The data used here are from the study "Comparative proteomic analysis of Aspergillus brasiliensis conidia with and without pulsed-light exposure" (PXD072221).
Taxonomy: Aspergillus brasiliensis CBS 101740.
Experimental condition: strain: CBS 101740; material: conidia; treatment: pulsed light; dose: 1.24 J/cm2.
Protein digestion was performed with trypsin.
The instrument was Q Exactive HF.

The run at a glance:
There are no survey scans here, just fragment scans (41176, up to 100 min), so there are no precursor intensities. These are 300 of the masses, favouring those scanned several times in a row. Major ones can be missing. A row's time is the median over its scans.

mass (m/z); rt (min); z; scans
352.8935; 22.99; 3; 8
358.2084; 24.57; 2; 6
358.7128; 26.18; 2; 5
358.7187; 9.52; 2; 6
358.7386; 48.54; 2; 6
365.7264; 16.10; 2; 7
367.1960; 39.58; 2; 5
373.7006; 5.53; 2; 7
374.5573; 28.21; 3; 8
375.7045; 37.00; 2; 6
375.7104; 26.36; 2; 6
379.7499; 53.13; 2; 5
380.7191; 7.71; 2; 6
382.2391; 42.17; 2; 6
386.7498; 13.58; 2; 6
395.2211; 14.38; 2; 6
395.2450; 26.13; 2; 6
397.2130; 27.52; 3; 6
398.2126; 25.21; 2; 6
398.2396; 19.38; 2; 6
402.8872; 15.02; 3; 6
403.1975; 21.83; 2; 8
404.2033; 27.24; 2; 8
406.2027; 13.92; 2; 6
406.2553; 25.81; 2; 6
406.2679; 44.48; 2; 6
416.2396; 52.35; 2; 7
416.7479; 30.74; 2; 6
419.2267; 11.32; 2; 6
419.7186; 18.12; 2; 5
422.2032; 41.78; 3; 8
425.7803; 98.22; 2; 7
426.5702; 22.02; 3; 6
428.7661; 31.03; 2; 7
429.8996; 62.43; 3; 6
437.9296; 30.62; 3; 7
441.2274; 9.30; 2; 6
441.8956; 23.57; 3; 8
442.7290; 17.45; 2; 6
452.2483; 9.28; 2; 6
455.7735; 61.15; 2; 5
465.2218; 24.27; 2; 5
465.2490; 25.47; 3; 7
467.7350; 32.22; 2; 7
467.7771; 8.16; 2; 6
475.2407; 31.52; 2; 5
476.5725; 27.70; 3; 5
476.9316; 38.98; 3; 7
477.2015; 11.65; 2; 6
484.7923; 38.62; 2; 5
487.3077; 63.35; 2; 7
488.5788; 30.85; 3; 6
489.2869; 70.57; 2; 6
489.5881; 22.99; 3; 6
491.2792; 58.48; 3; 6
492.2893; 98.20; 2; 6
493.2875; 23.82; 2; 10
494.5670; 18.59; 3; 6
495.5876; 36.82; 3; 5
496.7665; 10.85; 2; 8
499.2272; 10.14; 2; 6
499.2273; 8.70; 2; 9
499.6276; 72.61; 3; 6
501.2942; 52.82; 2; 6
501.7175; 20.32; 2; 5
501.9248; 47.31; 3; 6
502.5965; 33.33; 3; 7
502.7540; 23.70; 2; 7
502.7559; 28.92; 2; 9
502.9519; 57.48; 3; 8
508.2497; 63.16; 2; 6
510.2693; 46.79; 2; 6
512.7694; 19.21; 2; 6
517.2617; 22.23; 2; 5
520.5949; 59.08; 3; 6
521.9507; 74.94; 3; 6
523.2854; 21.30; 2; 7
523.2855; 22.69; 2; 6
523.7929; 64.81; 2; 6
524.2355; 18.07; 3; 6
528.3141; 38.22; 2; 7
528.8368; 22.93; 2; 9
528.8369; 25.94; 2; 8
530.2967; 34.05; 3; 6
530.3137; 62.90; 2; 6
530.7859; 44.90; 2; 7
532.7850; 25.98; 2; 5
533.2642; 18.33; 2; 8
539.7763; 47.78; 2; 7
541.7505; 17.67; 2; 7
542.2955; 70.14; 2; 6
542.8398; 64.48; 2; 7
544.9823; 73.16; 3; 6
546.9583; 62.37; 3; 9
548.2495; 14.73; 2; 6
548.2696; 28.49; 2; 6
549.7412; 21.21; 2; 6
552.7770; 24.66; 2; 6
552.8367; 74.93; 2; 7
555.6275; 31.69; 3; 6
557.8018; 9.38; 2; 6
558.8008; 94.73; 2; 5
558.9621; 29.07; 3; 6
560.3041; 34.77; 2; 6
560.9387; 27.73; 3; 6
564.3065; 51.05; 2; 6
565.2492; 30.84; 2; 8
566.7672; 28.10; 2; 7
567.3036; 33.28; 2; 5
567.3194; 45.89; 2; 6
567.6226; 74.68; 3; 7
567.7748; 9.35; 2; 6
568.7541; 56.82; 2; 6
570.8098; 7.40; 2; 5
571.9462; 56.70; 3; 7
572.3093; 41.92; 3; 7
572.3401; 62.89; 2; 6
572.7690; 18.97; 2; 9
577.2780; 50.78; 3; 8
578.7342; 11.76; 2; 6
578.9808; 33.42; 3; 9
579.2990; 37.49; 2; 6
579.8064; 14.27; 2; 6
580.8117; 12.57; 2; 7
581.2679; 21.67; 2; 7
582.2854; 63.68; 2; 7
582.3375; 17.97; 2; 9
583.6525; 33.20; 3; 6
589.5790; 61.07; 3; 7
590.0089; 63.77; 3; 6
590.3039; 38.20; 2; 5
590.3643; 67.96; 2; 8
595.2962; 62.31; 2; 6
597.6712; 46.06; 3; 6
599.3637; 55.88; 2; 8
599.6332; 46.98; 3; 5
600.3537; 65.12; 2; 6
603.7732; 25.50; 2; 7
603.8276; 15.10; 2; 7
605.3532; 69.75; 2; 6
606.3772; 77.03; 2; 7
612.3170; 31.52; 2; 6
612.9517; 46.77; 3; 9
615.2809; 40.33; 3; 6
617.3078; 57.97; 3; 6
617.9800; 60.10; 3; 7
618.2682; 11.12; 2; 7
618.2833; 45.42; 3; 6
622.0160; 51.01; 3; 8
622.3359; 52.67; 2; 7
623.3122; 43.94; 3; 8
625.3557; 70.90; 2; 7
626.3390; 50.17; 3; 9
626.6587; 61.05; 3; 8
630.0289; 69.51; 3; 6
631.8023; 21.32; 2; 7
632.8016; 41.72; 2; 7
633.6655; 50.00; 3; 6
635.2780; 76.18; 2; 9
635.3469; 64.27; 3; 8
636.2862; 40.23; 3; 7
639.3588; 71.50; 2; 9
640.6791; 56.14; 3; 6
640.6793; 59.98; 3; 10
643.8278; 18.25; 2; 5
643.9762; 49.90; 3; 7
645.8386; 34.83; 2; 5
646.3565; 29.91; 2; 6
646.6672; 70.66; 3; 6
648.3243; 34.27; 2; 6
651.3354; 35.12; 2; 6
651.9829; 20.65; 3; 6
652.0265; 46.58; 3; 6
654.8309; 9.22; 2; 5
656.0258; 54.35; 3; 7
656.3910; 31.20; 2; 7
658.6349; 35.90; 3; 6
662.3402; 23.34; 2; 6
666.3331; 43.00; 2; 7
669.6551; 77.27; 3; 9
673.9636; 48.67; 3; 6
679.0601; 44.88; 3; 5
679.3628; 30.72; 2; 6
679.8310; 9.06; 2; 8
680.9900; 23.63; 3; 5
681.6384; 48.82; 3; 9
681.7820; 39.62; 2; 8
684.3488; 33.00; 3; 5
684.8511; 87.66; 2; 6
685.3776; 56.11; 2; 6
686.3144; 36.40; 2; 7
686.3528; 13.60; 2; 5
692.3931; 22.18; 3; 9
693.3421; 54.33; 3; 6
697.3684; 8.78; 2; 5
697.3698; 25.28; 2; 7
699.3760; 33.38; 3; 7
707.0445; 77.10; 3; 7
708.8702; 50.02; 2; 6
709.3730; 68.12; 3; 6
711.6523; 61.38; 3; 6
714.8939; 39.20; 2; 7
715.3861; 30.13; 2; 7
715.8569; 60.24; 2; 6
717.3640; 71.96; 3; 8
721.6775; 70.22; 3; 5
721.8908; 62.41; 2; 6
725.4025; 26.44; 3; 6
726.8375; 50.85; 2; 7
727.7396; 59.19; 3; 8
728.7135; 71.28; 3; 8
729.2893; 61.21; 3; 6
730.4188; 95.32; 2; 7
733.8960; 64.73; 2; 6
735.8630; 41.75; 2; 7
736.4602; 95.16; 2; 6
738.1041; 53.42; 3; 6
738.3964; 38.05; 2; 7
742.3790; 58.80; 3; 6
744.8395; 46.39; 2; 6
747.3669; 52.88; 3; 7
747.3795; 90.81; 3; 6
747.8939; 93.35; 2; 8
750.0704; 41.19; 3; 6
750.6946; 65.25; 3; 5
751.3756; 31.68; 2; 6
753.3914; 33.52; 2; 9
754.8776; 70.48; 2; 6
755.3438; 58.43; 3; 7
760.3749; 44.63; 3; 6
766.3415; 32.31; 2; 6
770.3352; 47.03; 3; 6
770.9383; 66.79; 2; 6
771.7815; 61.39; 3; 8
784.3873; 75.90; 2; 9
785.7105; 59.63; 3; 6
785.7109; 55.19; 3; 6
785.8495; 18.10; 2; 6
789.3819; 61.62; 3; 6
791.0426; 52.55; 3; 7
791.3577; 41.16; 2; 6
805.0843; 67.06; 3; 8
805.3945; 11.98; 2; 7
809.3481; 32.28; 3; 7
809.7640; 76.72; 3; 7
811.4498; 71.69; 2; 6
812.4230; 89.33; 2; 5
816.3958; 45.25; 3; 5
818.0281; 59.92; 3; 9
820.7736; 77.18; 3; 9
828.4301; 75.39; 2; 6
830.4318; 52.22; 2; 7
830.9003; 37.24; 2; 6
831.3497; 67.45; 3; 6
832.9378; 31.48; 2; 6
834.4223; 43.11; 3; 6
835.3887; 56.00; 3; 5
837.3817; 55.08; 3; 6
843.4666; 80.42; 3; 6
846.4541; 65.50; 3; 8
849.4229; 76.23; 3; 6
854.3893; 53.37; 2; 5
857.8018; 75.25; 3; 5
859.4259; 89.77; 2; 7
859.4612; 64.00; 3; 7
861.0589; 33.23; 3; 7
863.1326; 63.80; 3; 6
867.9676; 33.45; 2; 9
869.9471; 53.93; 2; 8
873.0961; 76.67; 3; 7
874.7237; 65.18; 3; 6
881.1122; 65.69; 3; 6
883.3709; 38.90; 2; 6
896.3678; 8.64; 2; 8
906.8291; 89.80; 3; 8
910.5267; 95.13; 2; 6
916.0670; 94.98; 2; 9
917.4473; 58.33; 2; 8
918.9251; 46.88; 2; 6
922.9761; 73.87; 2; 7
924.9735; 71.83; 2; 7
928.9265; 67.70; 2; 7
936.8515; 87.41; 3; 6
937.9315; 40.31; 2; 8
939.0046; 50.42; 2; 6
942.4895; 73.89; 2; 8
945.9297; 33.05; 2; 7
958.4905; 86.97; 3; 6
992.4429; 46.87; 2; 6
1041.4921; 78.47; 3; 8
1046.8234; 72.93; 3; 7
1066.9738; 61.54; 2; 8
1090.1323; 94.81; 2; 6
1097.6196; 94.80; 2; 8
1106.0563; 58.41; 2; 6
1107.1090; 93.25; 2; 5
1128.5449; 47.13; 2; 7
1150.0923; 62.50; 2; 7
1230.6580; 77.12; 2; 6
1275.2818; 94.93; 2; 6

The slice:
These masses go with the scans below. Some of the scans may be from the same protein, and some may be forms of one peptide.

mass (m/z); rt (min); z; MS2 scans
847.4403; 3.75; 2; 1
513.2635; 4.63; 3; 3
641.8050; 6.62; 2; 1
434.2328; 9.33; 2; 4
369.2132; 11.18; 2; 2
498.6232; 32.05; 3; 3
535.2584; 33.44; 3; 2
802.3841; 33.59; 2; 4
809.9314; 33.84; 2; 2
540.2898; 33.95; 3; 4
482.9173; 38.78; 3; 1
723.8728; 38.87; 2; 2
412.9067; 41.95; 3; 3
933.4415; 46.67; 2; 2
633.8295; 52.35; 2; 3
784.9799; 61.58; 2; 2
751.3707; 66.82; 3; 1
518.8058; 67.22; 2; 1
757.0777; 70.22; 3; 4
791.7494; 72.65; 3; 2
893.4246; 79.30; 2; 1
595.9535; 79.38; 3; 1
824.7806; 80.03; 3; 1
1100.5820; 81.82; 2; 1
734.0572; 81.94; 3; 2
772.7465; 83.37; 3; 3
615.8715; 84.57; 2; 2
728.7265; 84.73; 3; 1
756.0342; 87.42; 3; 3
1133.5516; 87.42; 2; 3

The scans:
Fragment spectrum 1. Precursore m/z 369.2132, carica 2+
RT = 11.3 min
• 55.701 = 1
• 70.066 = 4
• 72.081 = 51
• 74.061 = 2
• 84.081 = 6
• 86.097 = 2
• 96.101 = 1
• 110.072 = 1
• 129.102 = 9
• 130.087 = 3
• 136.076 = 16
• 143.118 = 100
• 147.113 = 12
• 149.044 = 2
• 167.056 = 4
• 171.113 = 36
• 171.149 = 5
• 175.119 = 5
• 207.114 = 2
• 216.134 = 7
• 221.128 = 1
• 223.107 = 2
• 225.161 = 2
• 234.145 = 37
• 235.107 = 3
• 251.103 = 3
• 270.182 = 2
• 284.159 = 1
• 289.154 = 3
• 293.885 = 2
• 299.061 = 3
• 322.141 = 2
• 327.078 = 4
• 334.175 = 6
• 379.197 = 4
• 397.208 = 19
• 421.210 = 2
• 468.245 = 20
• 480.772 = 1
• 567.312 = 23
Plausible peptides:
  AVVAYSK (prob. 99%)
Protein: Nephrocystin 3-like N-terminal domain-containing protein (ASPBRDRAFT_211648, A0A1L9U3L0)
Annotated peaks:
72.08  Imm-V
84.08  Imm-K-NH3
129.10  y1-H2O
130.09  y1-NH3
136.08  Imm-Y
143.12  a2
147.11  y1
171.11  b2
207.11  internal AY-CO
216.13  y2-H2O
223.11  internal YS-CO
234.15  y2
235.11  internal AY
251.10  internal YS
270.18  b3
284.16  y5++
322.14  internal AYS
334.18  internal VAY
379.20  y3-H2O
397.21  y3
421.21  internal VAYS
468.25  y4
567.31  y5

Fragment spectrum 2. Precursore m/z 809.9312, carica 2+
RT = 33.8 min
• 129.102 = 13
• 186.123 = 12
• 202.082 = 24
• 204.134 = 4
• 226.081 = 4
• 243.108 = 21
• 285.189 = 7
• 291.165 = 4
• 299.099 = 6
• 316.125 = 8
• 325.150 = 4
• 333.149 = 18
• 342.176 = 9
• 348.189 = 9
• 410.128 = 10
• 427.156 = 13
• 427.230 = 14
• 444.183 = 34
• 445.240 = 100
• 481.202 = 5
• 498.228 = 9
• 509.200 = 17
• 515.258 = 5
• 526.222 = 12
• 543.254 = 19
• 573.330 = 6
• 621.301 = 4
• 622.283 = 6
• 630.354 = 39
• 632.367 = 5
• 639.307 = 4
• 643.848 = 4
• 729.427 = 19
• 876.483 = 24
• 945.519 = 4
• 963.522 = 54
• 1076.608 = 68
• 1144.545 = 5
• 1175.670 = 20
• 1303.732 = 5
Plausible peptides:
  SNNQVLSFVGKPGSGK (prob. 99%)
Protein: Nephrocystin 3-like N-terminal domain-containing protein (ASPBRDRAFT_211648, A0A1L9U3L0)
Annotated peaks:
129.10  y1-H2O
186.12  y2-H2O
202.08  b2
204.13  y2
243.11  internal NQ
285.19  internal VGK
291.17  y3
299.10  b3-NH3
316.13  b3
342.18  internal NQV
348.19  y4
427.16  b4-NH3
427.23  y5-H2O
444.18  b4
445.24  y5
515.26  a5
526.22  b5-NH3
543.25  b5
573.33  y6
630.35  y7
639.31  b6-NH3
729.43  y8
876.48  y9
945.52  y10-H2O
963.52  y10
1076.61  y11
1175.67  y12
1303.73  y13

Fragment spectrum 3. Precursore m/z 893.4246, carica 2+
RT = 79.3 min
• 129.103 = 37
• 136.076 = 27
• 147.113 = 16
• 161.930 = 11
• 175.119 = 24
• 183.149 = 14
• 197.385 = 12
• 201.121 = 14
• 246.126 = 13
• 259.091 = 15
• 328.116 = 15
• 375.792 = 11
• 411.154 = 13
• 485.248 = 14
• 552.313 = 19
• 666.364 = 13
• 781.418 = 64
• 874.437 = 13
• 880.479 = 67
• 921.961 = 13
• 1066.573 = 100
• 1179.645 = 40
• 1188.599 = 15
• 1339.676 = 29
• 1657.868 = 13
Plausible peptides:
  EESTC(cam)LWVTQYLTR (prob. 99%)
Protein: Nephrocystin 3-like N-terminal domain-containing protein (ASPBRDRAFT_211648, A0A1L9U3L0)
Annotated peaks:
136.08  Imm-Y
175.12  y1
201.12  internal VT
259.09  b2
328.12  b3-H2O
552.31  y4
781.42  y6
880.48  y7
1066.57  y8
1179.65  y9
1339.68  y10

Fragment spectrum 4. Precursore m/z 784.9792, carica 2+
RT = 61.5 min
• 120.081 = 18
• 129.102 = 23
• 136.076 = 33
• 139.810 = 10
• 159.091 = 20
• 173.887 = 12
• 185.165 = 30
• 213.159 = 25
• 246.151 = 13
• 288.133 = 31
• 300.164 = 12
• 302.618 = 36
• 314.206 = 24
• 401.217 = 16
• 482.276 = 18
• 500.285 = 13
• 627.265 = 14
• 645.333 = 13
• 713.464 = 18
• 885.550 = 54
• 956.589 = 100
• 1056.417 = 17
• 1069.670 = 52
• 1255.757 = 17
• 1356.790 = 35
Plausible peptides:
  IVTWLATAVRPLTK (prob. 90%)
Protein: Nephrocystin 3-like N-terminal domain-containing protein (ASPBRDRAFT_211648, A0A1L9U3L0)
Annotated peaks:
129.10  y1-H2O
159.09  Imm-W
185.17  a2
213.16  b2
288.13  internal TW
314.21  b3
401.22  internal TWL
482.28  b4-H2O
500.29  b4
713.46  y6
885.55  y8
956.59  y9
1069.67  y10
1255.76  y11
1356.79  y12

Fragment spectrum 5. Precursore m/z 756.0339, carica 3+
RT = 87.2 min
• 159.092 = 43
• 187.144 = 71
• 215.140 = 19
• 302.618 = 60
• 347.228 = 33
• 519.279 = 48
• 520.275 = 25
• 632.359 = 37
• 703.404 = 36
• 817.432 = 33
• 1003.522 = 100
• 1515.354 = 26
Plausible peptides:
  TIDEDAYDNILWNALGDSLK (prob. 90%)
Protein: Nephrocystin 3-like N-terminal domain-containing protein (ASPBRDRAFT_211648, A0A1L9U3L0)
Annotated peaks:
159.09  Imm-W
187.14  a2
215.14  b2
347.23  y3
519.28  y5
632.36  y6
703.40  y7
817.43  y8
1003.52  y9

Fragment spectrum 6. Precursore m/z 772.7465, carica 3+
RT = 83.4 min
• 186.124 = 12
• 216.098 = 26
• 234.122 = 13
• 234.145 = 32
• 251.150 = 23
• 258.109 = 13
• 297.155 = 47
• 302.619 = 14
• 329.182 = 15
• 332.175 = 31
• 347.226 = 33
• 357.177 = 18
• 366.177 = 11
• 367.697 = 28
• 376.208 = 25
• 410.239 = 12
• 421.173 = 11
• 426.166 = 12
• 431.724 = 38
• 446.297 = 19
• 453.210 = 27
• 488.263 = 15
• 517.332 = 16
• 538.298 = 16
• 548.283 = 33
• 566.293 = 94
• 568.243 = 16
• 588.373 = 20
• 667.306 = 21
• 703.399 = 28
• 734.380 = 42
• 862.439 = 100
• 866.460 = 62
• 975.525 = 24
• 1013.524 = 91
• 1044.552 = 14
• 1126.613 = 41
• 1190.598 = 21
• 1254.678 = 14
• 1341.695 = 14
Plausible peptides:
  IHDSLPAQISQIFYDAAVISK (prob. 99%)
Protein: Nephrocystin 3-like N-terminal domain-containing protein (ASPBRDRAFT_211648, A0A1L9U3L0)
Annotated peaks:
216.10  internal SQ
234.15  y2
251.15  b2
258.11  internal DAA
297.16  internal PAQ
329.18  internal QIS
332.18  b6++
347.23  y3
357.18  internal DAAV
366.18  b3
367.70  b7++
410.24  internal LPAQ
421.17  internal YDAA
426.17  internal FYD
431.72  b8++
446.30  y4
453.21  b4
488.26  b9++
517.33  y5
538.30  a5
548.28  b5-H2O
566.29  b5
588.37  y6
703.40  y7
734.38  b7
862.44  b8
866.46  y8
975.53  b9
1013.52  y9
1044.55  b10-H2O
1126.61  y10
1190.60  b11
1254.68  y11
1341.70  y12

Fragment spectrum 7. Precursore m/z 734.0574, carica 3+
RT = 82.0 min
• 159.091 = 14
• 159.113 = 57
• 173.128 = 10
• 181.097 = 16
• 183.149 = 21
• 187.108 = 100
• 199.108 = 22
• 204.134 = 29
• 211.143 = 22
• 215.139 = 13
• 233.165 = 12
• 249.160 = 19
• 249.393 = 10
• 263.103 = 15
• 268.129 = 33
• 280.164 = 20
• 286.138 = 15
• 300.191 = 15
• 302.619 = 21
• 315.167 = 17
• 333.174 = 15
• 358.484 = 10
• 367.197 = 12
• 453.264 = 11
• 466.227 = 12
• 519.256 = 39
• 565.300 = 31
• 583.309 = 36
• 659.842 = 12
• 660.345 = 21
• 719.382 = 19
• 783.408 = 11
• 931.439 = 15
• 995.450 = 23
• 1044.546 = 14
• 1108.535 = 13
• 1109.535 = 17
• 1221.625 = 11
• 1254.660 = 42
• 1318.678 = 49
Plausible peptides:
  SVIPTSPTVPLLEM(ox)TVWEGK (prob. 99%)
Protein: Nephrocystin 3-like N-terminal domain-containing protein (ASPBRDRAFT_211648, A0A1L9U3L0)
Annotated peaks:
159.09  Imm-W
159.11  a2
181.10  internal PT-H2O
183.15  internal IP-CO
187.11  b2
199.11  internal PT
204.13  y2
211.14  internal IP
268.13  internal PTS-H2O
286.14  internal PTS
300.19  b3
315.17  y3-H2O
333.17  y3
519.26  y4
583.31  internal PTSPTV
659.84  y11++
719.38  y6
995.45  y8
1108.54  y9
1109.54  y9 13C
1221.63  y10
1318.68  y11

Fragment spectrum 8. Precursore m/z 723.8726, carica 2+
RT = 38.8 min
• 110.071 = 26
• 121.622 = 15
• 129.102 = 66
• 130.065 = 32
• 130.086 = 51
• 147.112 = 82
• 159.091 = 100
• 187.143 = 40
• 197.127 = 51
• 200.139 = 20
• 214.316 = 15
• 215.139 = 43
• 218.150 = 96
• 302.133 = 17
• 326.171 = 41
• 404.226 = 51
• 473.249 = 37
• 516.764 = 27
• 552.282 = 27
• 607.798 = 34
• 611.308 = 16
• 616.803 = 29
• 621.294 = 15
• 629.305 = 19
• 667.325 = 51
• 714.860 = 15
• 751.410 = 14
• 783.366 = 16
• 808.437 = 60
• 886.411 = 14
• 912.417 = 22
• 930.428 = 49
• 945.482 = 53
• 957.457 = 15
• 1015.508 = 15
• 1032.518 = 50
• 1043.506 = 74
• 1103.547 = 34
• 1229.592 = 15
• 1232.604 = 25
Plausible peptides:
  LTEASHGSFLWAK (prob. 99%)
Protein: Nephrocystin 3-like N-terminal domain-containing protein (ASPBRDRAFT_211648, A0A1L9U3L0)
Annotated peaks:
110.07  Imm-H
129.10  y1-H2O
130.09  y1-NH3
147.11  y1
159.09  Imm-W
187.14  a2
197.13  b2-H2O
200.14  y2-H2O
215.14  b2
218.15  y2
302.13  internal TEA
326.17  b3-H2O
404.23  y3
473.25  y8++
516.76  y9++
552.28  y10++
607.80  y11-H2O++
616.80  y11++
621.29  b6-H2O
667.33  y12++
714.86  precursor-H2O++
751.41  y6
783.37  b8
808.44  y7
912.42  b9-H2O
930.43  b9
945.48  y8
1015.51  y9-NH3
1032.52  y9
1043.51  b10
1103.55  y10
1229.59  b11
1232.60  y11

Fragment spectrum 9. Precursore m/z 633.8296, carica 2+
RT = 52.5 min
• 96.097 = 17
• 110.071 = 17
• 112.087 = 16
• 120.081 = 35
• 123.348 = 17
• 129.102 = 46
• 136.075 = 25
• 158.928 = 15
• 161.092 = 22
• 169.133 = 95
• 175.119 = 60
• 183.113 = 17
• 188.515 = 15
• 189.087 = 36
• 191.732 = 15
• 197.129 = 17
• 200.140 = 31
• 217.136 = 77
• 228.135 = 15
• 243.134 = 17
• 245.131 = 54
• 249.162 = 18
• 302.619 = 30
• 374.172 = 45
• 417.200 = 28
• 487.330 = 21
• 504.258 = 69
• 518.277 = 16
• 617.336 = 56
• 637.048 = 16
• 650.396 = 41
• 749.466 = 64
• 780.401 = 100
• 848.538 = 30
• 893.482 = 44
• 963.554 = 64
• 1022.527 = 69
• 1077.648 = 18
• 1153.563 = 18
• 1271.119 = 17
Plausible peptides:
  LMELYLSQNR (prob. 99%)
Protein: Nephrocystin 3-like N-terminal domain-containing protein (ASPBRDRAFT_211648, A0A1L9U3L0)
Annotated peaks:
112.09  Imm-R-NH3
136.08  Imm-Y
175.12  y1
217.14  a2
243.13  internal EL
245.13  b2
374.17  b3
504.26  y4
617.34  y5
780.40  y6
893.48  y7
1022.53  y8
1153.56  y9

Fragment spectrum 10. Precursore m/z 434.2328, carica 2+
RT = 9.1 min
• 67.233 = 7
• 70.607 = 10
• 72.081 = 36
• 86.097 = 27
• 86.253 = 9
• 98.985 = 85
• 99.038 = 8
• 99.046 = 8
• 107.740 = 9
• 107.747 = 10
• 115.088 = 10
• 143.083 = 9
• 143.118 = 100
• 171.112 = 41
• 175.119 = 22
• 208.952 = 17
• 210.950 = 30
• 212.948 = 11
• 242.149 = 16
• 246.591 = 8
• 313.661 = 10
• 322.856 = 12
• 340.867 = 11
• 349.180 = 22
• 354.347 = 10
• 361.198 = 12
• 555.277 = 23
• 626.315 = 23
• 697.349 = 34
Plausible peptides:
  AVAAGHWR (prob. 99%)
Protein: Nephrocystin 3-like N-terminal domain-containing protein (ASPBRDRAFT_211648, A0A1L9U3L0)
Annotated peaks:
72.08  Imm-V
115.09  internal AA-CO
143.08  internal AA
143.12  a2
171.11  b2
175.12  y1
242.15  b3
313.66  y5++
349.18  y6++
361.20  y2
555.28  y4
626.32  y5
697.35  y6

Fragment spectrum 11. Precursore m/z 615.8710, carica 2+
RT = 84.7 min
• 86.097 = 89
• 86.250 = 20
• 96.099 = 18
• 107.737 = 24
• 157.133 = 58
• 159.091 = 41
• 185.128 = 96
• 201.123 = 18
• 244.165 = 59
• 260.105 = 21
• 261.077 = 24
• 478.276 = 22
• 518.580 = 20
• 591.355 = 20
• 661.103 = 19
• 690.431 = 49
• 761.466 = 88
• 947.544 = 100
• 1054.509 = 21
Plausible peptides:
  ALVWAVLFVGR (prob. 99%)
Protein: Nephrocystin 3-like N-terminal domain-containing protein (ASPBRDRAFT_211648, A0A1L9U3L0)
Annotated peaks:
86.10  Imm-L/I
157.13  a2
159.09  Imm-W
185.13  b2
478.28  y4
591.36  y5
690.43  y6
761.47  y7
947.54  y8

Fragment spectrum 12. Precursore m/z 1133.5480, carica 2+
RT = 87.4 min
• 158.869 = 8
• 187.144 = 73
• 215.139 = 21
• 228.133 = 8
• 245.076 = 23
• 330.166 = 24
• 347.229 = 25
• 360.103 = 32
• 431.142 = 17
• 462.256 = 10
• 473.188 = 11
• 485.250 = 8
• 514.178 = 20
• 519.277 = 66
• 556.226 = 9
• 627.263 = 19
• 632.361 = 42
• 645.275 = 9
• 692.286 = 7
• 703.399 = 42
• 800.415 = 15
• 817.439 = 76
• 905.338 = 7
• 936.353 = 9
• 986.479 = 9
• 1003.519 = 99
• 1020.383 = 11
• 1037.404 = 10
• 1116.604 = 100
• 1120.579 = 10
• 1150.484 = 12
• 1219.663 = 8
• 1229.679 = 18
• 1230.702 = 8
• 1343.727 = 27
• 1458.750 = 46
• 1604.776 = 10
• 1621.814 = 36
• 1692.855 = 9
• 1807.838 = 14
Same neutral mass as scan 5, at another charge and at about the same time. The peaks in common include scan 5's b2, y3, y5, y6, y7, y8 and y9.
Plausible peptides:
  TIDEDAYDNILWNALGDSLK (prob. 99%)
Protein: Nephrocystin 3-like N-terminal domain-containing protein (ASPBRDRAFT_211648, A0A1L9U3L0)
Annotated peaks:
187.14  a2
215.14  b2
228.13  internal NI
245.08  internal DE
330.17  b3
347.23  y3
360.10  internal DED
431.14  internal DEDA
462.26  y4
473.19  internal IDED
485.25  internal LWNA
519.28  y5
556.23  b5-H2O
627.26  b6-H2O
632.36  y6
645.28  b6
703.40  y7
800.42  y8-NH3
817.44  y8
1003.52  y9
1020.38  b9-NH3
1037.40  b9
1116.60  y10
1150.48  b10
1229.68  y11
1343.73  y12
1458.75  y13
1621.81  y14
1692.86  y15

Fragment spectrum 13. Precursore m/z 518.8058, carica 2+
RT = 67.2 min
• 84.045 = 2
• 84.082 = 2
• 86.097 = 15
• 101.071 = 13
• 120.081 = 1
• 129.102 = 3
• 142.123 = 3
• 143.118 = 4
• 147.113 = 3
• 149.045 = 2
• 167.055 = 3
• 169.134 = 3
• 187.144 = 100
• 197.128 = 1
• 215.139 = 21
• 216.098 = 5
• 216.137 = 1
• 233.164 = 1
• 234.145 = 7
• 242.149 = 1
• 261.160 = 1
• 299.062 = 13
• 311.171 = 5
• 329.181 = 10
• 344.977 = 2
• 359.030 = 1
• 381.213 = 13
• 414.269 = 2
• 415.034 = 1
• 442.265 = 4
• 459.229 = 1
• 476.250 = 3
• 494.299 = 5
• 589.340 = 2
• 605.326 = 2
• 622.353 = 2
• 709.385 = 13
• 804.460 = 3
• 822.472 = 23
Plausible peptides:
  TILSQIFSK (prob. 99%)
Protein: Nephrocystin 3-like N-terminal domain-containing protein (ASPBRDRAFT_211648, A0A1L9U3L0)
Annotated peaks:
84.05  Imm-Q-NH3
84.08  Imm-K-NH3
86.10  Imm-L/I
101.07  Imm-Q
120.08  Imm-F
129.10  y1-H2O
147.11  y1
187.14  a2
197.13  b2-H2O
215.14  b2
216.10  internal SQ
216.14  y2-H2O
233.16  internal IF-CO
234.15  y2
242.15  internal QI
261.16  internal IF
311.17  internal LSQ-H2O
329.18  internal LSQ
381.21  y3
442.27  internal ILSQ
476.25  internal SQIF
494.30  y4
605.33  y5-NH3
622.35  y5
709.39  y6
804.46  y7-H2O
822.47  y7

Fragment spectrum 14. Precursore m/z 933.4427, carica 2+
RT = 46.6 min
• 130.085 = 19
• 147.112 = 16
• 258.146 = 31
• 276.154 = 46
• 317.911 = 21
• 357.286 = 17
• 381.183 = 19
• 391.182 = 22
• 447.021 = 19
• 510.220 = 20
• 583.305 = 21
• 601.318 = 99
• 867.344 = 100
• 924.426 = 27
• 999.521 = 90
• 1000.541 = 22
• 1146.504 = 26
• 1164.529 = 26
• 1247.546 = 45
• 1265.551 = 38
Plausible peptides:
  (pyro)-QSVTESHDPSLTPLDEK (prob. 90%)
Protein: Nephrocystin 3-like N-terminal domain-containing protein (ASPBRDRAFT_211648, A0A1L9U3L0)
Annotated peaks:
130.09  y1-NH3
147.11  y1
258.15  y2-H2O
276.15  y2
381.18  b4-H2O
391.18  y3
510.22  b5-H2O
583.31  y5-H2O
601.32  y5
867.34  b8
924.43  precursor-H2O++
999.52  y9
1146.50  b11-H2O
1164.53  b11
1247.55  b12-H2O
1265.55  b12

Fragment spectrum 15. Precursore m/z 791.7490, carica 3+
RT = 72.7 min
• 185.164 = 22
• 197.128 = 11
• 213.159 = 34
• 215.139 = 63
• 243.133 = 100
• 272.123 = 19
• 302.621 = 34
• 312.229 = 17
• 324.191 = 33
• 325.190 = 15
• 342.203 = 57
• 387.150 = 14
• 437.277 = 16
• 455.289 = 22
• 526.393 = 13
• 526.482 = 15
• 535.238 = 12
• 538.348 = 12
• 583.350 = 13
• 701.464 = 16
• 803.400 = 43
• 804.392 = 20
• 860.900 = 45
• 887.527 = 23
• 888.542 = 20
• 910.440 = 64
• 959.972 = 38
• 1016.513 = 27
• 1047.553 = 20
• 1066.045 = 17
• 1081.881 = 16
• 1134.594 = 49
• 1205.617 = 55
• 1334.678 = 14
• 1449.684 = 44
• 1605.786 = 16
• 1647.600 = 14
Plausible peptides:
  ELVLVVDGVDEASC(cam)GETALLRK (prob. 99%)
Protein: Nephrocystin 3-like N-terminal domain-containing protein (ASPBRDRAFT_211648, A0A1L9U3L0)
Annotated peaks:
185.16  internal LV-CO
213.16  internal LV
215.14  a2
243.13  b2
272.12  internal VDG
312.23  internal VLV
324.19  b3-H2O
342.20  b3
387.15  internal DGVD
437.28  b4-H2O
455.29  b4
701.46  y6
803.40  y15++
860.90  y16++
887.53  y8
910.44  y17++
959.97  y18++
1016.51  y19++
1047.55  y9
1066.05  y20++
1134.59  y10
1205.62  y11
1334.68  y12
1449.68  y13
1605.79  y15

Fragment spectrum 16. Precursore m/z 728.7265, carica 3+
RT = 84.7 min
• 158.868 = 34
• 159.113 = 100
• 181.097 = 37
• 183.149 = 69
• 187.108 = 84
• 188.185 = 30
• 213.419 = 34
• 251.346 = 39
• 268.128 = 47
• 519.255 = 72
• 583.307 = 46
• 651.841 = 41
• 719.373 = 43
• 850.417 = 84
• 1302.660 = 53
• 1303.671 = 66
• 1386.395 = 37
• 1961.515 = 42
Against scan 7, the neutral mass is about 15.99 Da lighter. Recurring here: scan 7's b2, y4 and y6. Moved by the same mass, divided by the ion's charge: scan 7's y11++ to 651.84.
Plausible peptides:
  SVIPTSPTVPLLEMTVWEGK (prob. 90%)
Protein: Nephrocystin 3-like N-terminal domain-containing protein (ASPBRDRAFT_211648, A0A1L9U3L0)
Annotated peaks:
159.11  a2
187.11  b2
519.26  y4
583.31  internal PTSPTV
651.84  y11++
719.37  y6
850.42  y7

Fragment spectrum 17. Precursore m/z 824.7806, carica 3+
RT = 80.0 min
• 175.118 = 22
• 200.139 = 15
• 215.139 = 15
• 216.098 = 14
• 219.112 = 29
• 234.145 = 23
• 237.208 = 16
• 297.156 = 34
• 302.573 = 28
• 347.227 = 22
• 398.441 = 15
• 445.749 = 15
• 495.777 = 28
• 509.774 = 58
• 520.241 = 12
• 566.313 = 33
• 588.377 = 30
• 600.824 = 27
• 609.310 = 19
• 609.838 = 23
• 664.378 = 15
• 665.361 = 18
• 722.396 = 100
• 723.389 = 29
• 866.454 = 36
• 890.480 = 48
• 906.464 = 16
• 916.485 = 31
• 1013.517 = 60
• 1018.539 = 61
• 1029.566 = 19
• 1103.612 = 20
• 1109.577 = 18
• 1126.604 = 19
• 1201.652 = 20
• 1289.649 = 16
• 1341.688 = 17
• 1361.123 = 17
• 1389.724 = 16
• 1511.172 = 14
Relative to scan 6, this peptide measures about 156.10 Da heavier. Recurring here: that scan's y2, y3, y6, y8, y9, y10 and y12. Shifted by that mass, divided by the ion's charge: that scan's b4 to 609.31 (b5 here), b5 to 722.40 (b6 here), b7 to 890.48 (b8 here), b7++ to 445.75 (b8++ here), b8 to 1018.54 (b9 here).
Plausible peptides:
  RIHDSLPAQISQIFYDAAVISK (prob. 99%)
Protein: Nephrocystin 3-like N-terminal domain-containing protein (ASPBRDRAFT_211648, A0A1L9U3L0)
Annotated peaks:
215.14  y4-NH3++
216.10  internal SQ
234.15  y2
297.16  internal PAQ
347.23  y3
445.75  b8++
509.77  b9++
566.31  b10++
588.38  y6
600.82  b11-H2O++
609.31  b5
609.84  b11++
665.36  b12-NH3++
722.40  b6
866.45  y8
890.48  b8
1013.52  y9
1018.54  b9
1109.58  y10-NH3
1126.60  y10
1201.65  b11-NH3
1341.69  y12

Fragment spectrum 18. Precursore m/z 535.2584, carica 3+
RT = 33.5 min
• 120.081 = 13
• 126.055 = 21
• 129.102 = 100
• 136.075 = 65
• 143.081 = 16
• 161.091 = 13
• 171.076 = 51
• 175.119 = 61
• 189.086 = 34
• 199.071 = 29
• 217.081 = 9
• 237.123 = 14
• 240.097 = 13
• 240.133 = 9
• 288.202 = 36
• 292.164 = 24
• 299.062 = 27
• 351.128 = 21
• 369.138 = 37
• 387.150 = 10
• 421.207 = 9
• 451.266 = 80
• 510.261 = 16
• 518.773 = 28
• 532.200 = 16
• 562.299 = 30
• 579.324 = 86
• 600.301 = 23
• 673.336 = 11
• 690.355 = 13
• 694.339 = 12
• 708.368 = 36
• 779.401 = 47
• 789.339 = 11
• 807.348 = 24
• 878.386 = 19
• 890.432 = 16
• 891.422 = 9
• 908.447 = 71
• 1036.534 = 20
Plausible peptides:
  ESSTYKEAEQYIR (prob. 99%)
Protein: Nephrocystin 3-like N-terminal domain-containing protein (ASPBRDRAFT_211648, A0A1L9U3L0)
Annotated peaks:
136.08  Imm-Y
175.12  y1
189.09  a2
199.07  b2-H2O
217.08  b2
288.20  y2
292.16  internal YK
387.15  b4-H2O
421.21  internal YKE
451.27  y3
510.26  y8-NH3++
518.77  y8++
562.30  y4-NH3
579.32  y4
600.30  y9++
690.36  y5-H2O
694.34  y11++
708.37  y5
779.40  y6
807.35  b7-H2O
878.39  b8-H2O
890.43  y7-H2O
891.42  y7-NH3
908.45  y7
1036.53  y8

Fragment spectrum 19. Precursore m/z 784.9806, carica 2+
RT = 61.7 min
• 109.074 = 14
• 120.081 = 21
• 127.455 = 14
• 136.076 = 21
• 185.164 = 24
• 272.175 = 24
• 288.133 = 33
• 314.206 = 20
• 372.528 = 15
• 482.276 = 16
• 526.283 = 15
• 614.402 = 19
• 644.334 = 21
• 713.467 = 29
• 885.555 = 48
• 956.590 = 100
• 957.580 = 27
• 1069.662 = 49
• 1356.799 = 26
The same precursor as scan 4 and at about the same time. The peaks in common include scan 4's b3, y6, y8, y9, y10 and y12.
Plausible peptides:
  IVTWLATAVRPLTK (prob. 99%)
Protein: Nephrocystin 3-like N-terminal domain-containing protein (ASPBRDRAFT_211648, A0A1L9U3L0)
Annotated peaks:
185.16  a2
288.13  internal TW
314.21  b3
482.28  b4-H2O
614.40  y5
713.47  y6
885.56  y8
956.59  y9
1069.66  y10
1356.80  y12

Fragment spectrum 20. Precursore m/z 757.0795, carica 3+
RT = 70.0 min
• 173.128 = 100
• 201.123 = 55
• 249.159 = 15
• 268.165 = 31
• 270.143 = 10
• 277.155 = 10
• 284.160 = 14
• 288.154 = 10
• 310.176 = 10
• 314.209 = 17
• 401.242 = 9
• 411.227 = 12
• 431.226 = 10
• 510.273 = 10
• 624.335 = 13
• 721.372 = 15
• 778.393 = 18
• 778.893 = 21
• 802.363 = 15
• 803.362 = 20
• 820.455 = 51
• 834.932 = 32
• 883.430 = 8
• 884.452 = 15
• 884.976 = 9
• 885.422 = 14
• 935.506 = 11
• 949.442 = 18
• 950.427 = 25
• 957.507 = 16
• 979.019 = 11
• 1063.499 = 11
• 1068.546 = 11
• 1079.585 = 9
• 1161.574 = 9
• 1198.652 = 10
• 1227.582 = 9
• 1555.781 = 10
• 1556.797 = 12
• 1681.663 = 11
Plausible peptides:
  SILSTVINDQLQHPVGGVTYK (prob. 99%)
Protein: Nephrocystin 3-like N-terminal domain-containing protein (ASPBRDRAFT_211648, A0A1L9U3L0)
Annotated peaks:
173.13  a2
201.12  b2
270.14  internal STV-H2O
284.16  y5++
288.15  internal STV
310.18  y2
314.21  b3
401.24  b4
411.23  y3
624.34  y6
721.37  y13++
778.39  y14++
778.89  y14++ 13C
820.46  y8
834.93  y15++
957.51  y9
1068.55  y10-NH3
1198.65  y11
1555.78  y14
1556.80  y14 13C

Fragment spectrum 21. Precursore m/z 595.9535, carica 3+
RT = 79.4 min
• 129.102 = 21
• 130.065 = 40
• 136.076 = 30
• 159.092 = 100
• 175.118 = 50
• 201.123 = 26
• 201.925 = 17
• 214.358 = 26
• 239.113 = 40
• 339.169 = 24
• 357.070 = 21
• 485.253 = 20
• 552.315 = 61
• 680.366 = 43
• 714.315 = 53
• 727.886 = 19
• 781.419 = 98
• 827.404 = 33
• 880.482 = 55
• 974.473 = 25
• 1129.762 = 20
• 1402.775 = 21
The same neutral mass as scan 3, in a different charge state and at about the same time. Shared peaks include that scan's y1, y4, y6 and y7.
Plausible peptides:
  EESTC(cam)LWVTQYLTR (prob. 90%)
Protein: Nephrocystin 3-like N-terminal domain-containing protein (ASPBRDRAFT_211648, A0A1L9U3L0)
Annotated peaks:
136.08  Imm-Y
159.09  Imm-W
175.12  y1
201.12  internal VT
552.32  y4
680.37  y5
781.42  y6
880.48  y7

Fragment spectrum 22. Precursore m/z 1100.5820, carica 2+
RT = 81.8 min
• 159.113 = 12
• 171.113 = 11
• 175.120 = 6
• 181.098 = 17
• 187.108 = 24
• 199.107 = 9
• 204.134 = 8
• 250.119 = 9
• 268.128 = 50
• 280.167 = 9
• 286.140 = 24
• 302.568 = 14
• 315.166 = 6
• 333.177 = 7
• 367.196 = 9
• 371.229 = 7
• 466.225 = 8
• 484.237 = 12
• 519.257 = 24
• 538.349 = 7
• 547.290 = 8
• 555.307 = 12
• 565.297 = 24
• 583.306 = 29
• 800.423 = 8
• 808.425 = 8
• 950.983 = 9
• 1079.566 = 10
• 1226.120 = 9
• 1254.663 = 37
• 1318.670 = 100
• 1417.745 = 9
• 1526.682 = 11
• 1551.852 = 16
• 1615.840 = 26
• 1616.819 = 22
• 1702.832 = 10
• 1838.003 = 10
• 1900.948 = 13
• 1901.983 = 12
The same neutral mass as scan 7, in a different charge state and at about the same time. Recurring here: scan 7's b2, y2, y3, y4 and y11.
Plausible peptides:
  SVIPTSPTVPLLEM(ox)TVWEGK (prob. 90%)
Protein: Nephrocystin 3-like N-terminal domain-containing protein (ASPBRDRAFT_211648, A0A1L9U3L0)
Annotated peaks:
159.11  a2
187.11  b2
204.13  y2
268.13  internal PTS-H2O
286.14  internal PTS
315.17  y3-H2O
333.18  y3
484.24  internal PTSPT
519.26  y4
583.31  internal PTSPTV
808.43  y14++
950.98  y17++
1318.67  y11
1417.75  y12
1551.85  y14-CH4SO
1615.84  y14

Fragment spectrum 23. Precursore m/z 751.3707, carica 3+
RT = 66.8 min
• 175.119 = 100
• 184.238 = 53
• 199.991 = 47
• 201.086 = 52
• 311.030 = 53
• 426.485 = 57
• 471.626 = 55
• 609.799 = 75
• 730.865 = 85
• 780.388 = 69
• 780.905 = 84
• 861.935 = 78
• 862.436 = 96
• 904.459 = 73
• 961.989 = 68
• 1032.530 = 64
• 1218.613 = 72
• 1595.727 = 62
Plausible peptides:
  EAESLYVELWQHTSKEFR (prob. 99%)
Protein: Nephrocystin 3-like N-terminal domain-containing protein (ASPBRDRAFT_211648, A0A1L9U3L0)
Annotated peaks:
175.12  y1
201.09  b2
609.80  y9++
730.87  y11++
780.39  y12++
861.94  y13++
862.44  y13++ 13C
904.46  y7
961.99  y15++
1032.53  y8
1218.61  y9

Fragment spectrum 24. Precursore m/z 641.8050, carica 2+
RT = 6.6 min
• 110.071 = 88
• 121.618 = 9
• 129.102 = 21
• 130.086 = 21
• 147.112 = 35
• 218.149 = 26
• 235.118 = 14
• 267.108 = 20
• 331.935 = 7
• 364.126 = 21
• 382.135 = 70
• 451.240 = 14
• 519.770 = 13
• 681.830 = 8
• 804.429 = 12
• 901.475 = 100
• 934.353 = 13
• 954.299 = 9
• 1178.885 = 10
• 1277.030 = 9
Plausible peptides:
  DEHPSNANSLAK (prob. 90%)
Protein: Nephrocystin 3-like N-terminal domain-containing protein (ASPBRDRAFT_211648, A0A1L9U3L0)
Annotated peaks:
110.07  Imm-H
129.10  y1-H2O
130.09  y1-NH3
147.11  y1
218.15  y2
235.12  internal HP
267.11  internal EH
364.13  b3-H2O
382.14  b3
451.24  y9++
519.77  y10++
804.43  y8
901.48  y9
934.35  b9-H2O

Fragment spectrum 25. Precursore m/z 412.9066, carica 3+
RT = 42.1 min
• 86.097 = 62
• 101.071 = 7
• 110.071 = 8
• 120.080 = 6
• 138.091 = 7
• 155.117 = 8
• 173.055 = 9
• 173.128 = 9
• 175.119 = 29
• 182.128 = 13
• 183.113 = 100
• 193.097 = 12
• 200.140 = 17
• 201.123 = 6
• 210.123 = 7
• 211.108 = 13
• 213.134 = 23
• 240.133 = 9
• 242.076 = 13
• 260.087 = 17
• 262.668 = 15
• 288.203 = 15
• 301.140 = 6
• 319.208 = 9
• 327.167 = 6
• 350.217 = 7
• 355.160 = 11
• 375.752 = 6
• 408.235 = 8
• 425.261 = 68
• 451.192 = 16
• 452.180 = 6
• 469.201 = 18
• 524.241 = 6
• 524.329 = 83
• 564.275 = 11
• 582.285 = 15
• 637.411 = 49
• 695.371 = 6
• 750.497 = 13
Plausible peptides:
  QVDGSLLVHIR (prob. 99%)
Protein: Nephrocystin 3-like N-terminal domain-containing protein (ASPBRDRAFT_211648, A0A1L9U3L0)
Annotated peaks:
86.10  Imm-L/I
101.07  a1
110.07  Imm-H
173.06  internal DG
173.13  internal SL-CO
175.12  y1
183.11  internal SL-H2O
200.14  a2
201.12  internal SL
210.12  b2-H2O
211.11  b2-NH3
213.13  y3++
242.08  internal DGS-H2O
260.09  internal DGS
262.67  y4++
288.20  y2
319.21  y5++
350.22  internal LVH
375.75  y6++
408.24  y3-NH3
425.26  y3
469.20  b5-H2O
524.33  y4
582.29  b6-H2O
637.41  y5
695.37  b7-H2O
750.50  y6

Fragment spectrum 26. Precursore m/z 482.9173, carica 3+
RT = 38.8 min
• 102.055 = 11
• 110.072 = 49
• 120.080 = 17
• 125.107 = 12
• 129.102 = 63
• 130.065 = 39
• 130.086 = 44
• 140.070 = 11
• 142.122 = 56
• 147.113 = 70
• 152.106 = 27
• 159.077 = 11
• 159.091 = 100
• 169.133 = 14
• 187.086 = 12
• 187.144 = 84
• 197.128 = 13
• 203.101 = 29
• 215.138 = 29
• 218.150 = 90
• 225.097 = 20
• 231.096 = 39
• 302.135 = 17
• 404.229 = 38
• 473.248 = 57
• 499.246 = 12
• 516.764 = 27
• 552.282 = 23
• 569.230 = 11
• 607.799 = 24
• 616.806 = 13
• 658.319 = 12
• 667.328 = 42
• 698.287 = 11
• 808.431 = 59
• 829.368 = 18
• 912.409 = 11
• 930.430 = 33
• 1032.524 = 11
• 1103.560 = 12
Same neutral mass as scan 8, at another charge and at about the same time. The peaks in common include scan 8's y7, y8++, y9, y9++, y10, y10++, y11++ and y12++.
Plausible peptides:
  LTEASHGSFLWAK (prob. 99%)
Protein: Nephrocystin 3-like N-terminal domain-containing protein (ASPBRDRAFT_211648, A0A1L9U3L0)
Annotated peaks:
102.06  Imm-E
110.07  Imm-H
120.08  Imm-F
129.10  y1-H2O
130.09  y1-NH3
147.11  y1
159.08  internal AS
159.09  Imm-W
187.14  a2
197.13  b2-H2O
203.10  internal TE-CO
215.14  b2
218.15  y2
225.10  internal SH
231.10  internal TE
302.14  internal TEA
404.23  y3
473.25  y8++
516.76  y9++
552.28  y10++
607.80  y11-H2O++
616.81  y11++
658.32  y12-H2O++
667.33  y12++
808.43  y7
930.43  b9
1032.52  y9
1103.56  y10

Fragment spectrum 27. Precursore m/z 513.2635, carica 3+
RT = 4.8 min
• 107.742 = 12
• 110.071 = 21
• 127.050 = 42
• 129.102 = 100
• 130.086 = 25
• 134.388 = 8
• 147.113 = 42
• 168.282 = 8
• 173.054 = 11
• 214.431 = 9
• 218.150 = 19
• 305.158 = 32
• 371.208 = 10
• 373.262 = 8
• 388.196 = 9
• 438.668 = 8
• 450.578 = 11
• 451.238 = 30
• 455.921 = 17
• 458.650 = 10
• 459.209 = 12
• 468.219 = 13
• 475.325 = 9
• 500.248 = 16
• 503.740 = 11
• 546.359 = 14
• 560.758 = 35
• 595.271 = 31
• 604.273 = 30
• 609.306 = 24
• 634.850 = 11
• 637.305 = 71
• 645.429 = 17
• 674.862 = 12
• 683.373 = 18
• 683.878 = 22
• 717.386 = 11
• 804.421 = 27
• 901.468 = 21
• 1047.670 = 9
Against scan 24, the neutral mass is about 255.17 Da heavier. Recurring here: that scan's y1, y2, y8, y9 and y9++. Shifted by that mass: scan 24's b3 to 637.31 (b5 here).
Plausible peptides:
  VRDEHPSNANSLAK (prob. 99%)
Protein: Nephrocystin 3-like N-terminal domain-containing protein (ASPBRDRAFT_211648, A0A1L9U3L0)
Annotated peaks:
110.07  Imm-H
129.10  y1-H2O
130.09  y1-NH3
147.11  y1
218.15  y2
371.21  b3
451.24  y9++
459.21  b8-H2O++
468.22  b8++
500.25  b4
503.74  b9++
560.76  b10++
595.27  b11-H2O++
604.27  b11++
609.31  a5
637.31  b5
717.39  y7
804.42  y8
901.47  y9

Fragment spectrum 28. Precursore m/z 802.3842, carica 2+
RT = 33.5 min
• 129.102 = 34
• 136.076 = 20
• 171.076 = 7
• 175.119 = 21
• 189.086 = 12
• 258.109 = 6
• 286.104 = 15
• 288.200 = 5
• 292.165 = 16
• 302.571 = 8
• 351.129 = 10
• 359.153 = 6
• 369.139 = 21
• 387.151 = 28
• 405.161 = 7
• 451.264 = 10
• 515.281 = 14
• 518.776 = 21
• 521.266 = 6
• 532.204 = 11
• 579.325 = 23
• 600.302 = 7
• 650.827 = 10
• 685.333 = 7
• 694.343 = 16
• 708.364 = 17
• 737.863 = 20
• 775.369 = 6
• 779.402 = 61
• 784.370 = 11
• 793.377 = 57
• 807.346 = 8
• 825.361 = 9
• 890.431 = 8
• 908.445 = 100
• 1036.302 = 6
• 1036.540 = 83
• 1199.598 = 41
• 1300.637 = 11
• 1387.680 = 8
Same neutral mass as scan 18, at another charge and at about the same time. Recurring here: that scan's y4, y5, y6, y7, y8, y8++, y9++ and y11++.
Plausible peptides:
  ESSTYKEAEQYIR (prob. 99%)
Protein: Nephrocystin 3-like N-terminal domain-containing protein (ASPBRDRAFT_211648, A0A1L9U3L0)
Annotated peaks:
136.08  Imm-Y
175.12  y1
189.09  a2
258.11  internal EQ
286.10  b3-H2O
288.20  y2
292.17  internal YK
387.15  b4-H2O
405.16  b4
451.26  y3
518.78  y8++
579.33  y4
600.30  y9++
650.83  y10++
685.33  y11-H2O++
694.34  y11++
708.36  y5
737.86  y12++
779.40  y6
793.38  precursor-H2O++
807.35  b7-H2O
825.36  b7
890.43  y7-H2O
908.45  y7
1036.54  y8
1199.60  y9
1300.64  y10
1387.68  y11

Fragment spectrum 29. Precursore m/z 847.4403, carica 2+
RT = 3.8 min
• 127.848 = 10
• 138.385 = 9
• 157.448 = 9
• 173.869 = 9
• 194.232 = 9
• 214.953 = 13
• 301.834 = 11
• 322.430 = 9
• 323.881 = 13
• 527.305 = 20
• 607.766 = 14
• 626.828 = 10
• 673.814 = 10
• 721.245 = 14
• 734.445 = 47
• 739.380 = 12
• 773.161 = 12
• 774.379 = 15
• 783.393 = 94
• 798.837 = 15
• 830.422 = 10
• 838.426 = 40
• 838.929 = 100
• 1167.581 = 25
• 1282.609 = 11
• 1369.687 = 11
Plausible peptides:
  RVRDEHPSNANSLAK (prob. 60%)
Protein: Nephrocystin 3-like N-terminal domain-containing protein (ASPBRDRAFT_211648, A0A1L9U3L0), if the peptide is right
Annotated peaks:
527.31  b4
673.81  b12-NH3++
774.38  b14++
838.43  precursor-H2O++
838.93  precursor-NH3++
1167.58  y11
1282.61  y12

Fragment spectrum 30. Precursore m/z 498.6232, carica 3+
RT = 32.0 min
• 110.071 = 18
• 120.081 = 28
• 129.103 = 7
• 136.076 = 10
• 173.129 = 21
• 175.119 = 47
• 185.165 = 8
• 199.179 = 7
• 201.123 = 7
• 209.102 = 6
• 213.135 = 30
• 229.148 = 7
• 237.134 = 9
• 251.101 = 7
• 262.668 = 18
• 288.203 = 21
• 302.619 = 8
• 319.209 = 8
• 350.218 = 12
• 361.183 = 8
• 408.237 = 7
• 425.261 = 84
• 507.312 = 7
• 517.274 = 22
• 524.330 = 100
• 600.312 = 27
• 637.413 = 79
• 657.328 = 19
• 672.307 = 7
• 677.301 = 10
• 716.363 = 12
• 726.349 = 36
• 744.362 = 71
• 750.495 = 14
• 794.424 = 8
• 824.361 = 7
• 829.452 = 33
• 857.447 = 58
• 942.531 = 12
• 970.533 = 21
Relative to scan 25, the neutral mass is about 257.15 Da heavier. Shared peaks include scan 25's y2, y3, y3++, y4, y4++, y5, y5++ and y6.
Plausible peptides:
  TRQVDGSLLVHIR (prob. 99%)
Protein: Nephrocystin 3-like N-terminal domain-containing protein (ASPBRDRAFT_211648, A0A1L9U3L0)
Annotated peaks:
110.07  Imm-H
173.13  internal SL-CO
175.12  y1
201.12  internal SL
213.14  y3++
237.13  internal VH
262.67  y4++
288.20  y2
319.21  y5++
350.22  internal LVH
408.24  y3-NH3
425.26  y3
524.33  y4
600.31  b5
637.41  y5
657.33  b6
716.36  a7
726.35  b7-H2O
744.36  b7
750.50  y6
829.45  a8
857.45  b8
942.53  a9
970.53  b9
Looks chimeric with: AHGGYSVFC(cam)GVGER/3 at m/z 499.23, with b2 209.10, y3 361.18, y5 517.27, b7 672.31, y6 677.30

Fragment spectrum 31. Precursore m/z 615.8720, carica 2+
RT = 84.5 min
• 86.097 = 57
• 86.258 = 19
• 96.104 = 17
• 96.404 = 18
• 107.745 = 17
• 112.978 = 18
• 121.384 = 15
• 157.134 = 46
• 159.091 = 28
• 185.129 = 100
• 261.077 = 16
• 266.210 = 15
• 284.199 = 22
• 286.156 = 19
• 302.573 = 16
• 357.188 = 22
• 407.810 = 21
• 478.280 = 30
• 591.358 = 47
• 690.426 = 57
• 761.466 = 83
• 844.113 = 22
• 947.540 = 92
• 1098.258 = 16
Same precursor as scan 11 and at about the same time. Recurring here: scan 11's b2, y4, y5, y6, y7 and y8.
Plausible peptides:
  ALVWAVLFVGR (prob. 99%)
Protein: Nephrocystin 3-like N-terminal domain-containing protein (ASPBRDRAFT_211648, A0A1L9U3L0)
Annotated peaks:
86.10  Imm-L/I
157.13  a2
159.09  Imm-W
185.13  b2
284.20  b3
286.16  internal VW
478.28  y4
591.36  y5
690.43  y6
761.47  y7
947.54  y8

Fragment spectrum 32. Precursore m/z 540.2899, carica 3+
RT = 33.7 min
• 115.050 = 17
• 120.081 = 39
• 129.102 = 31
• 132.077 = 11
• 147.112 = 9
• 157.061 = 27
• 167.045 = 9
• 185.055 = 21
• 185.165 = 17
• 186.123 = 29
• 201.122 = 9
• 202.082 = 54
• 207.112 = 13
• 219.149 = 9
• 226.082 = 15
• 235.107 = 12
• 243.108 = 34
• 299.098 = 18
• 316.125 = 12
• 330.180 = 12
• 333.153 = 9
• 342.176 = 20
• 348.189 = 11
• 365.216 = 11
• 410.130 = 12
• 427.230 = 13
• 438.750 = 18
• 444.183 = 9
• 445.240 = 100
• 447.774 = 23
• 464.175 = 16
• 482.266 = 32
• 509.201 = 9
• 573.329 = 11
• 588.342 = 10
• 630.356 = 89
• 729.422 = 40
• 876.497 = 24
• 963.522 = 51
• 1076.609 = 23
The same neutral mass as scan 2, in a different charge state and at about the same time. The peaks in common include scan 2's y4, y5, y6, y7, y8, y9, y10 and y11.
Plausible peptides:
  SNNQVLSFVGKPGSGK (prob. 99%)
Protein: Nephrocystin 3-like N-terminal domain-containing protein (ASPBRDRAFT_211648, A0A1L9U3L0)
Annotated peaks:
120.08  Imm-F
129.10  y1-H2O
147.11  y1
185.06  b2-NH3
186.12  y2-H2O
201.12  internal LS
202.08  b2
207.11  internal SF-CO
235.11  internal SF
243.11  internal NQ
299.10  b3-NH3
316.13  b3
330.18  y4-H2O
342.18  internal NQV
348.19  y4
365.22  y8++
427.23  y5-H2O
438.75  y9++
444.18  b4
445.24  y5
482.27  y10++
573.33  y6
588.34  y12++
630.36  y7
729.42  y8
876.50  y9
963.52  y10
1076.61  y11

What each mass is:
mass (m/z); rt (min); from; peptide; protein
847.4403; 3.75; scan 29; RVRDEHPSNANSLAK (uncertain); Nephrocystin 3-like N-terminal domain-containing protein (A0A1L9U3L0), if the peptide is right
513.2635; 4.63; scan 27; VRDEHPSNANSLAK; Nephrocystin 3-like N-terminal domain-containing protein (A0A1L9U3L0)
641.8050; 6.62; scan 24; DEHPSNANSLAK; Nephrocystin 3-like N-terminal domain-containing protein (A0A1L9U3L0)
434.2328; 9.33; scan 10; AVAAGHWR; Nephrocystin 3-like N-terminal domain-containing protein (A0A1L9U3L0)
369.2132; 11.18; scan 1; AVVAYSK; Nephrocystin 3-like N-terminal domain-containing protein (A0A1L9U3L0)
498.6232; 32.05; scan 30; TRQVDGSLLVHIR; Nephrocystin 3-like N-terminal domain-containing protein (A0A1L9U3L0)
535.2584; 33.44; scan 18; ESSTYKEAEQYIR; Nephrocystin 3-like N-terminal domain-containing protein (A0A1L9U3L0)
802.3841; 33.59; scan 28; ESSTYKEAEQYIR; Nephrocystin 3-like N-terminal domain-containing protein (A0A1L9U3L0)
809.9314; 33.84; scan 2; SNNQVLSFVGKPGSGK; Nephrocystin 3-like N-terminal domain-containing protein (A0A1L9U3L0)
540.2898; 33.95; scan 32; SNNQVLSFVGKPGSGK; Nephrocystin 3-like N-terminal domain-containing protein (A0A1L9U3L0)
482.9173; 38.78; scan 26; LTEASHGSFLWAK; Nephrocystin 3-like N-terminal domain-containing protein (A0A1L9U3L0)
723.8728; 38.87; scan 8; LTEASHGSFLWAK; Nephrocystin 3-like N-terminal domain-containing protein (A0A1L9U3L0)
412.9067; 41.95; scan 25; QVDGSLLVHIR; Nephrocystin 3-like N-terminal domain-containing protein (A0A1L9U3L0)
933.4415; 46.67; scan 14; (pyro)-QSVTESHDPSLTPLDEK; Nephrocystin 3-like N-terminal domain-containing protein (A0A1L9U3L0)
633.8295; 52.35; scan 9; LMELYLSQNR; Nephrocystin 3-like N-terminal domain-containing protein (A0A1L9U3L0)
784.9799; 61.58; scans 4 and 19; IVTWLATAVRPLTK; Nephrocystin 3-like N-terminal domain-containing protein (A0A1L9U3L0)
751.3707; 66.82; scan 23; EAESLYVELWQHTSKEFR; Nephrocystin 3-like N-terminal domain-containing protein (A0A1L9U3L0)
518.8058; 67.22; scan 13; TILSQIFSK; Nephrocystin 3-like N-terminal domain-containing protein (A0A1L9U3L0)
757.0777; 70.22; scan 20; SILSTVINDQLQHPVGGVTYK; Nephrocystin 3-like N-terminal domain-containing protein (A0A1L9U3L0)
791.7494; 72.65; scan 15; ELVLVVDGVDEASC(cam)GETALLRK; Nephrocystin 3-like N-terminal domain-containing protein (A0A1L9U3L0)
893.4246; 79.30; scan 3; EESTC(cam)LWVTQYLTR; Nephrocystin 3-like N-terminal domain-containing protein (A0A1L9U3L0)
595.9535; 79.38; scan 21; EESTC(cam)LWVTQYLTR; Nephrocystin 3-like N-terminal domain-containing protein (A0A1L9U3L0)
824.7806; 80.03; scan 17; RIHDSLPAQISQIFYDAAVISK; Nephrocystin 3-like N-terminal domain-containing protein (A0A1L9U3L0)
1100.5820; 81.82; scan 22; SVIPTSPTVPLLEM(ox)TVWEGK; Nephrocystin 3-like N-terminal domain-containing protein (A0A1L9U3L0)
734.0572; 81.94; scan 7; SVIPTSPTVPLLEM(ox)TVWEGK; Nephrocystin 3-like N-terminal domain-containing protein (A0A1L9U3L0)
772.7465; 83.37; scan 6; IHDSLPAQISQIFYDAAVISK; Nephrocystin 3-like N-terminal domain-containing protein (A0A1L9U3L0)
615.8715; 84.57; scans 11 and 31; ALVWAVLFVGR; Nephrocystin 3-like N-terminal domain-containing protein (A0A1L9U3L0)
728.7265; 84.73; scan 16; SVIPTSPTVPLLEMTVWEGK; Nephrocystin 3-like N-terminal domain-containing protein (A0A1L9U3L0)
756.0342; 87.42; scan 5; TIDEDAYDNILWNALGDSLK; Nephrocystin 3-like N-terminal domain-containing protein (A0A1L9U3L0)
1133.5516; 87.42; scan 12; TIDEDAYDNILWNALGDSLK; Nephrocystin 3-like N-terminal domain-containing protein (A0A1L9U3L0)

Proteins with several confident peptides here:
- Scans 1, 2, 3, 4, 5, 6, 7, 8, 9, 10, 11, 12, 13, 14, 15, 16, 17, 18, 19, 20, 21, 22, 23, 24, 25, 26, 27, 28, 30, 31 and 32: 22 peptides of Nephrocystin 3-like N-terminal domain-containing protein (ASPBRDRAFT_211648, A0A1L9U3L0). These scans cover residues 111-121, 296-309, 313-349, 371-379, 400-419, 427-448, 518-530, 536-549, 580-593, 675-691, 735-754, 794-815, 915-927, 966-991, 1005-1011, 1077-1089 and 1132-1141 of its 2059 residues. Scan 29 may belong here too.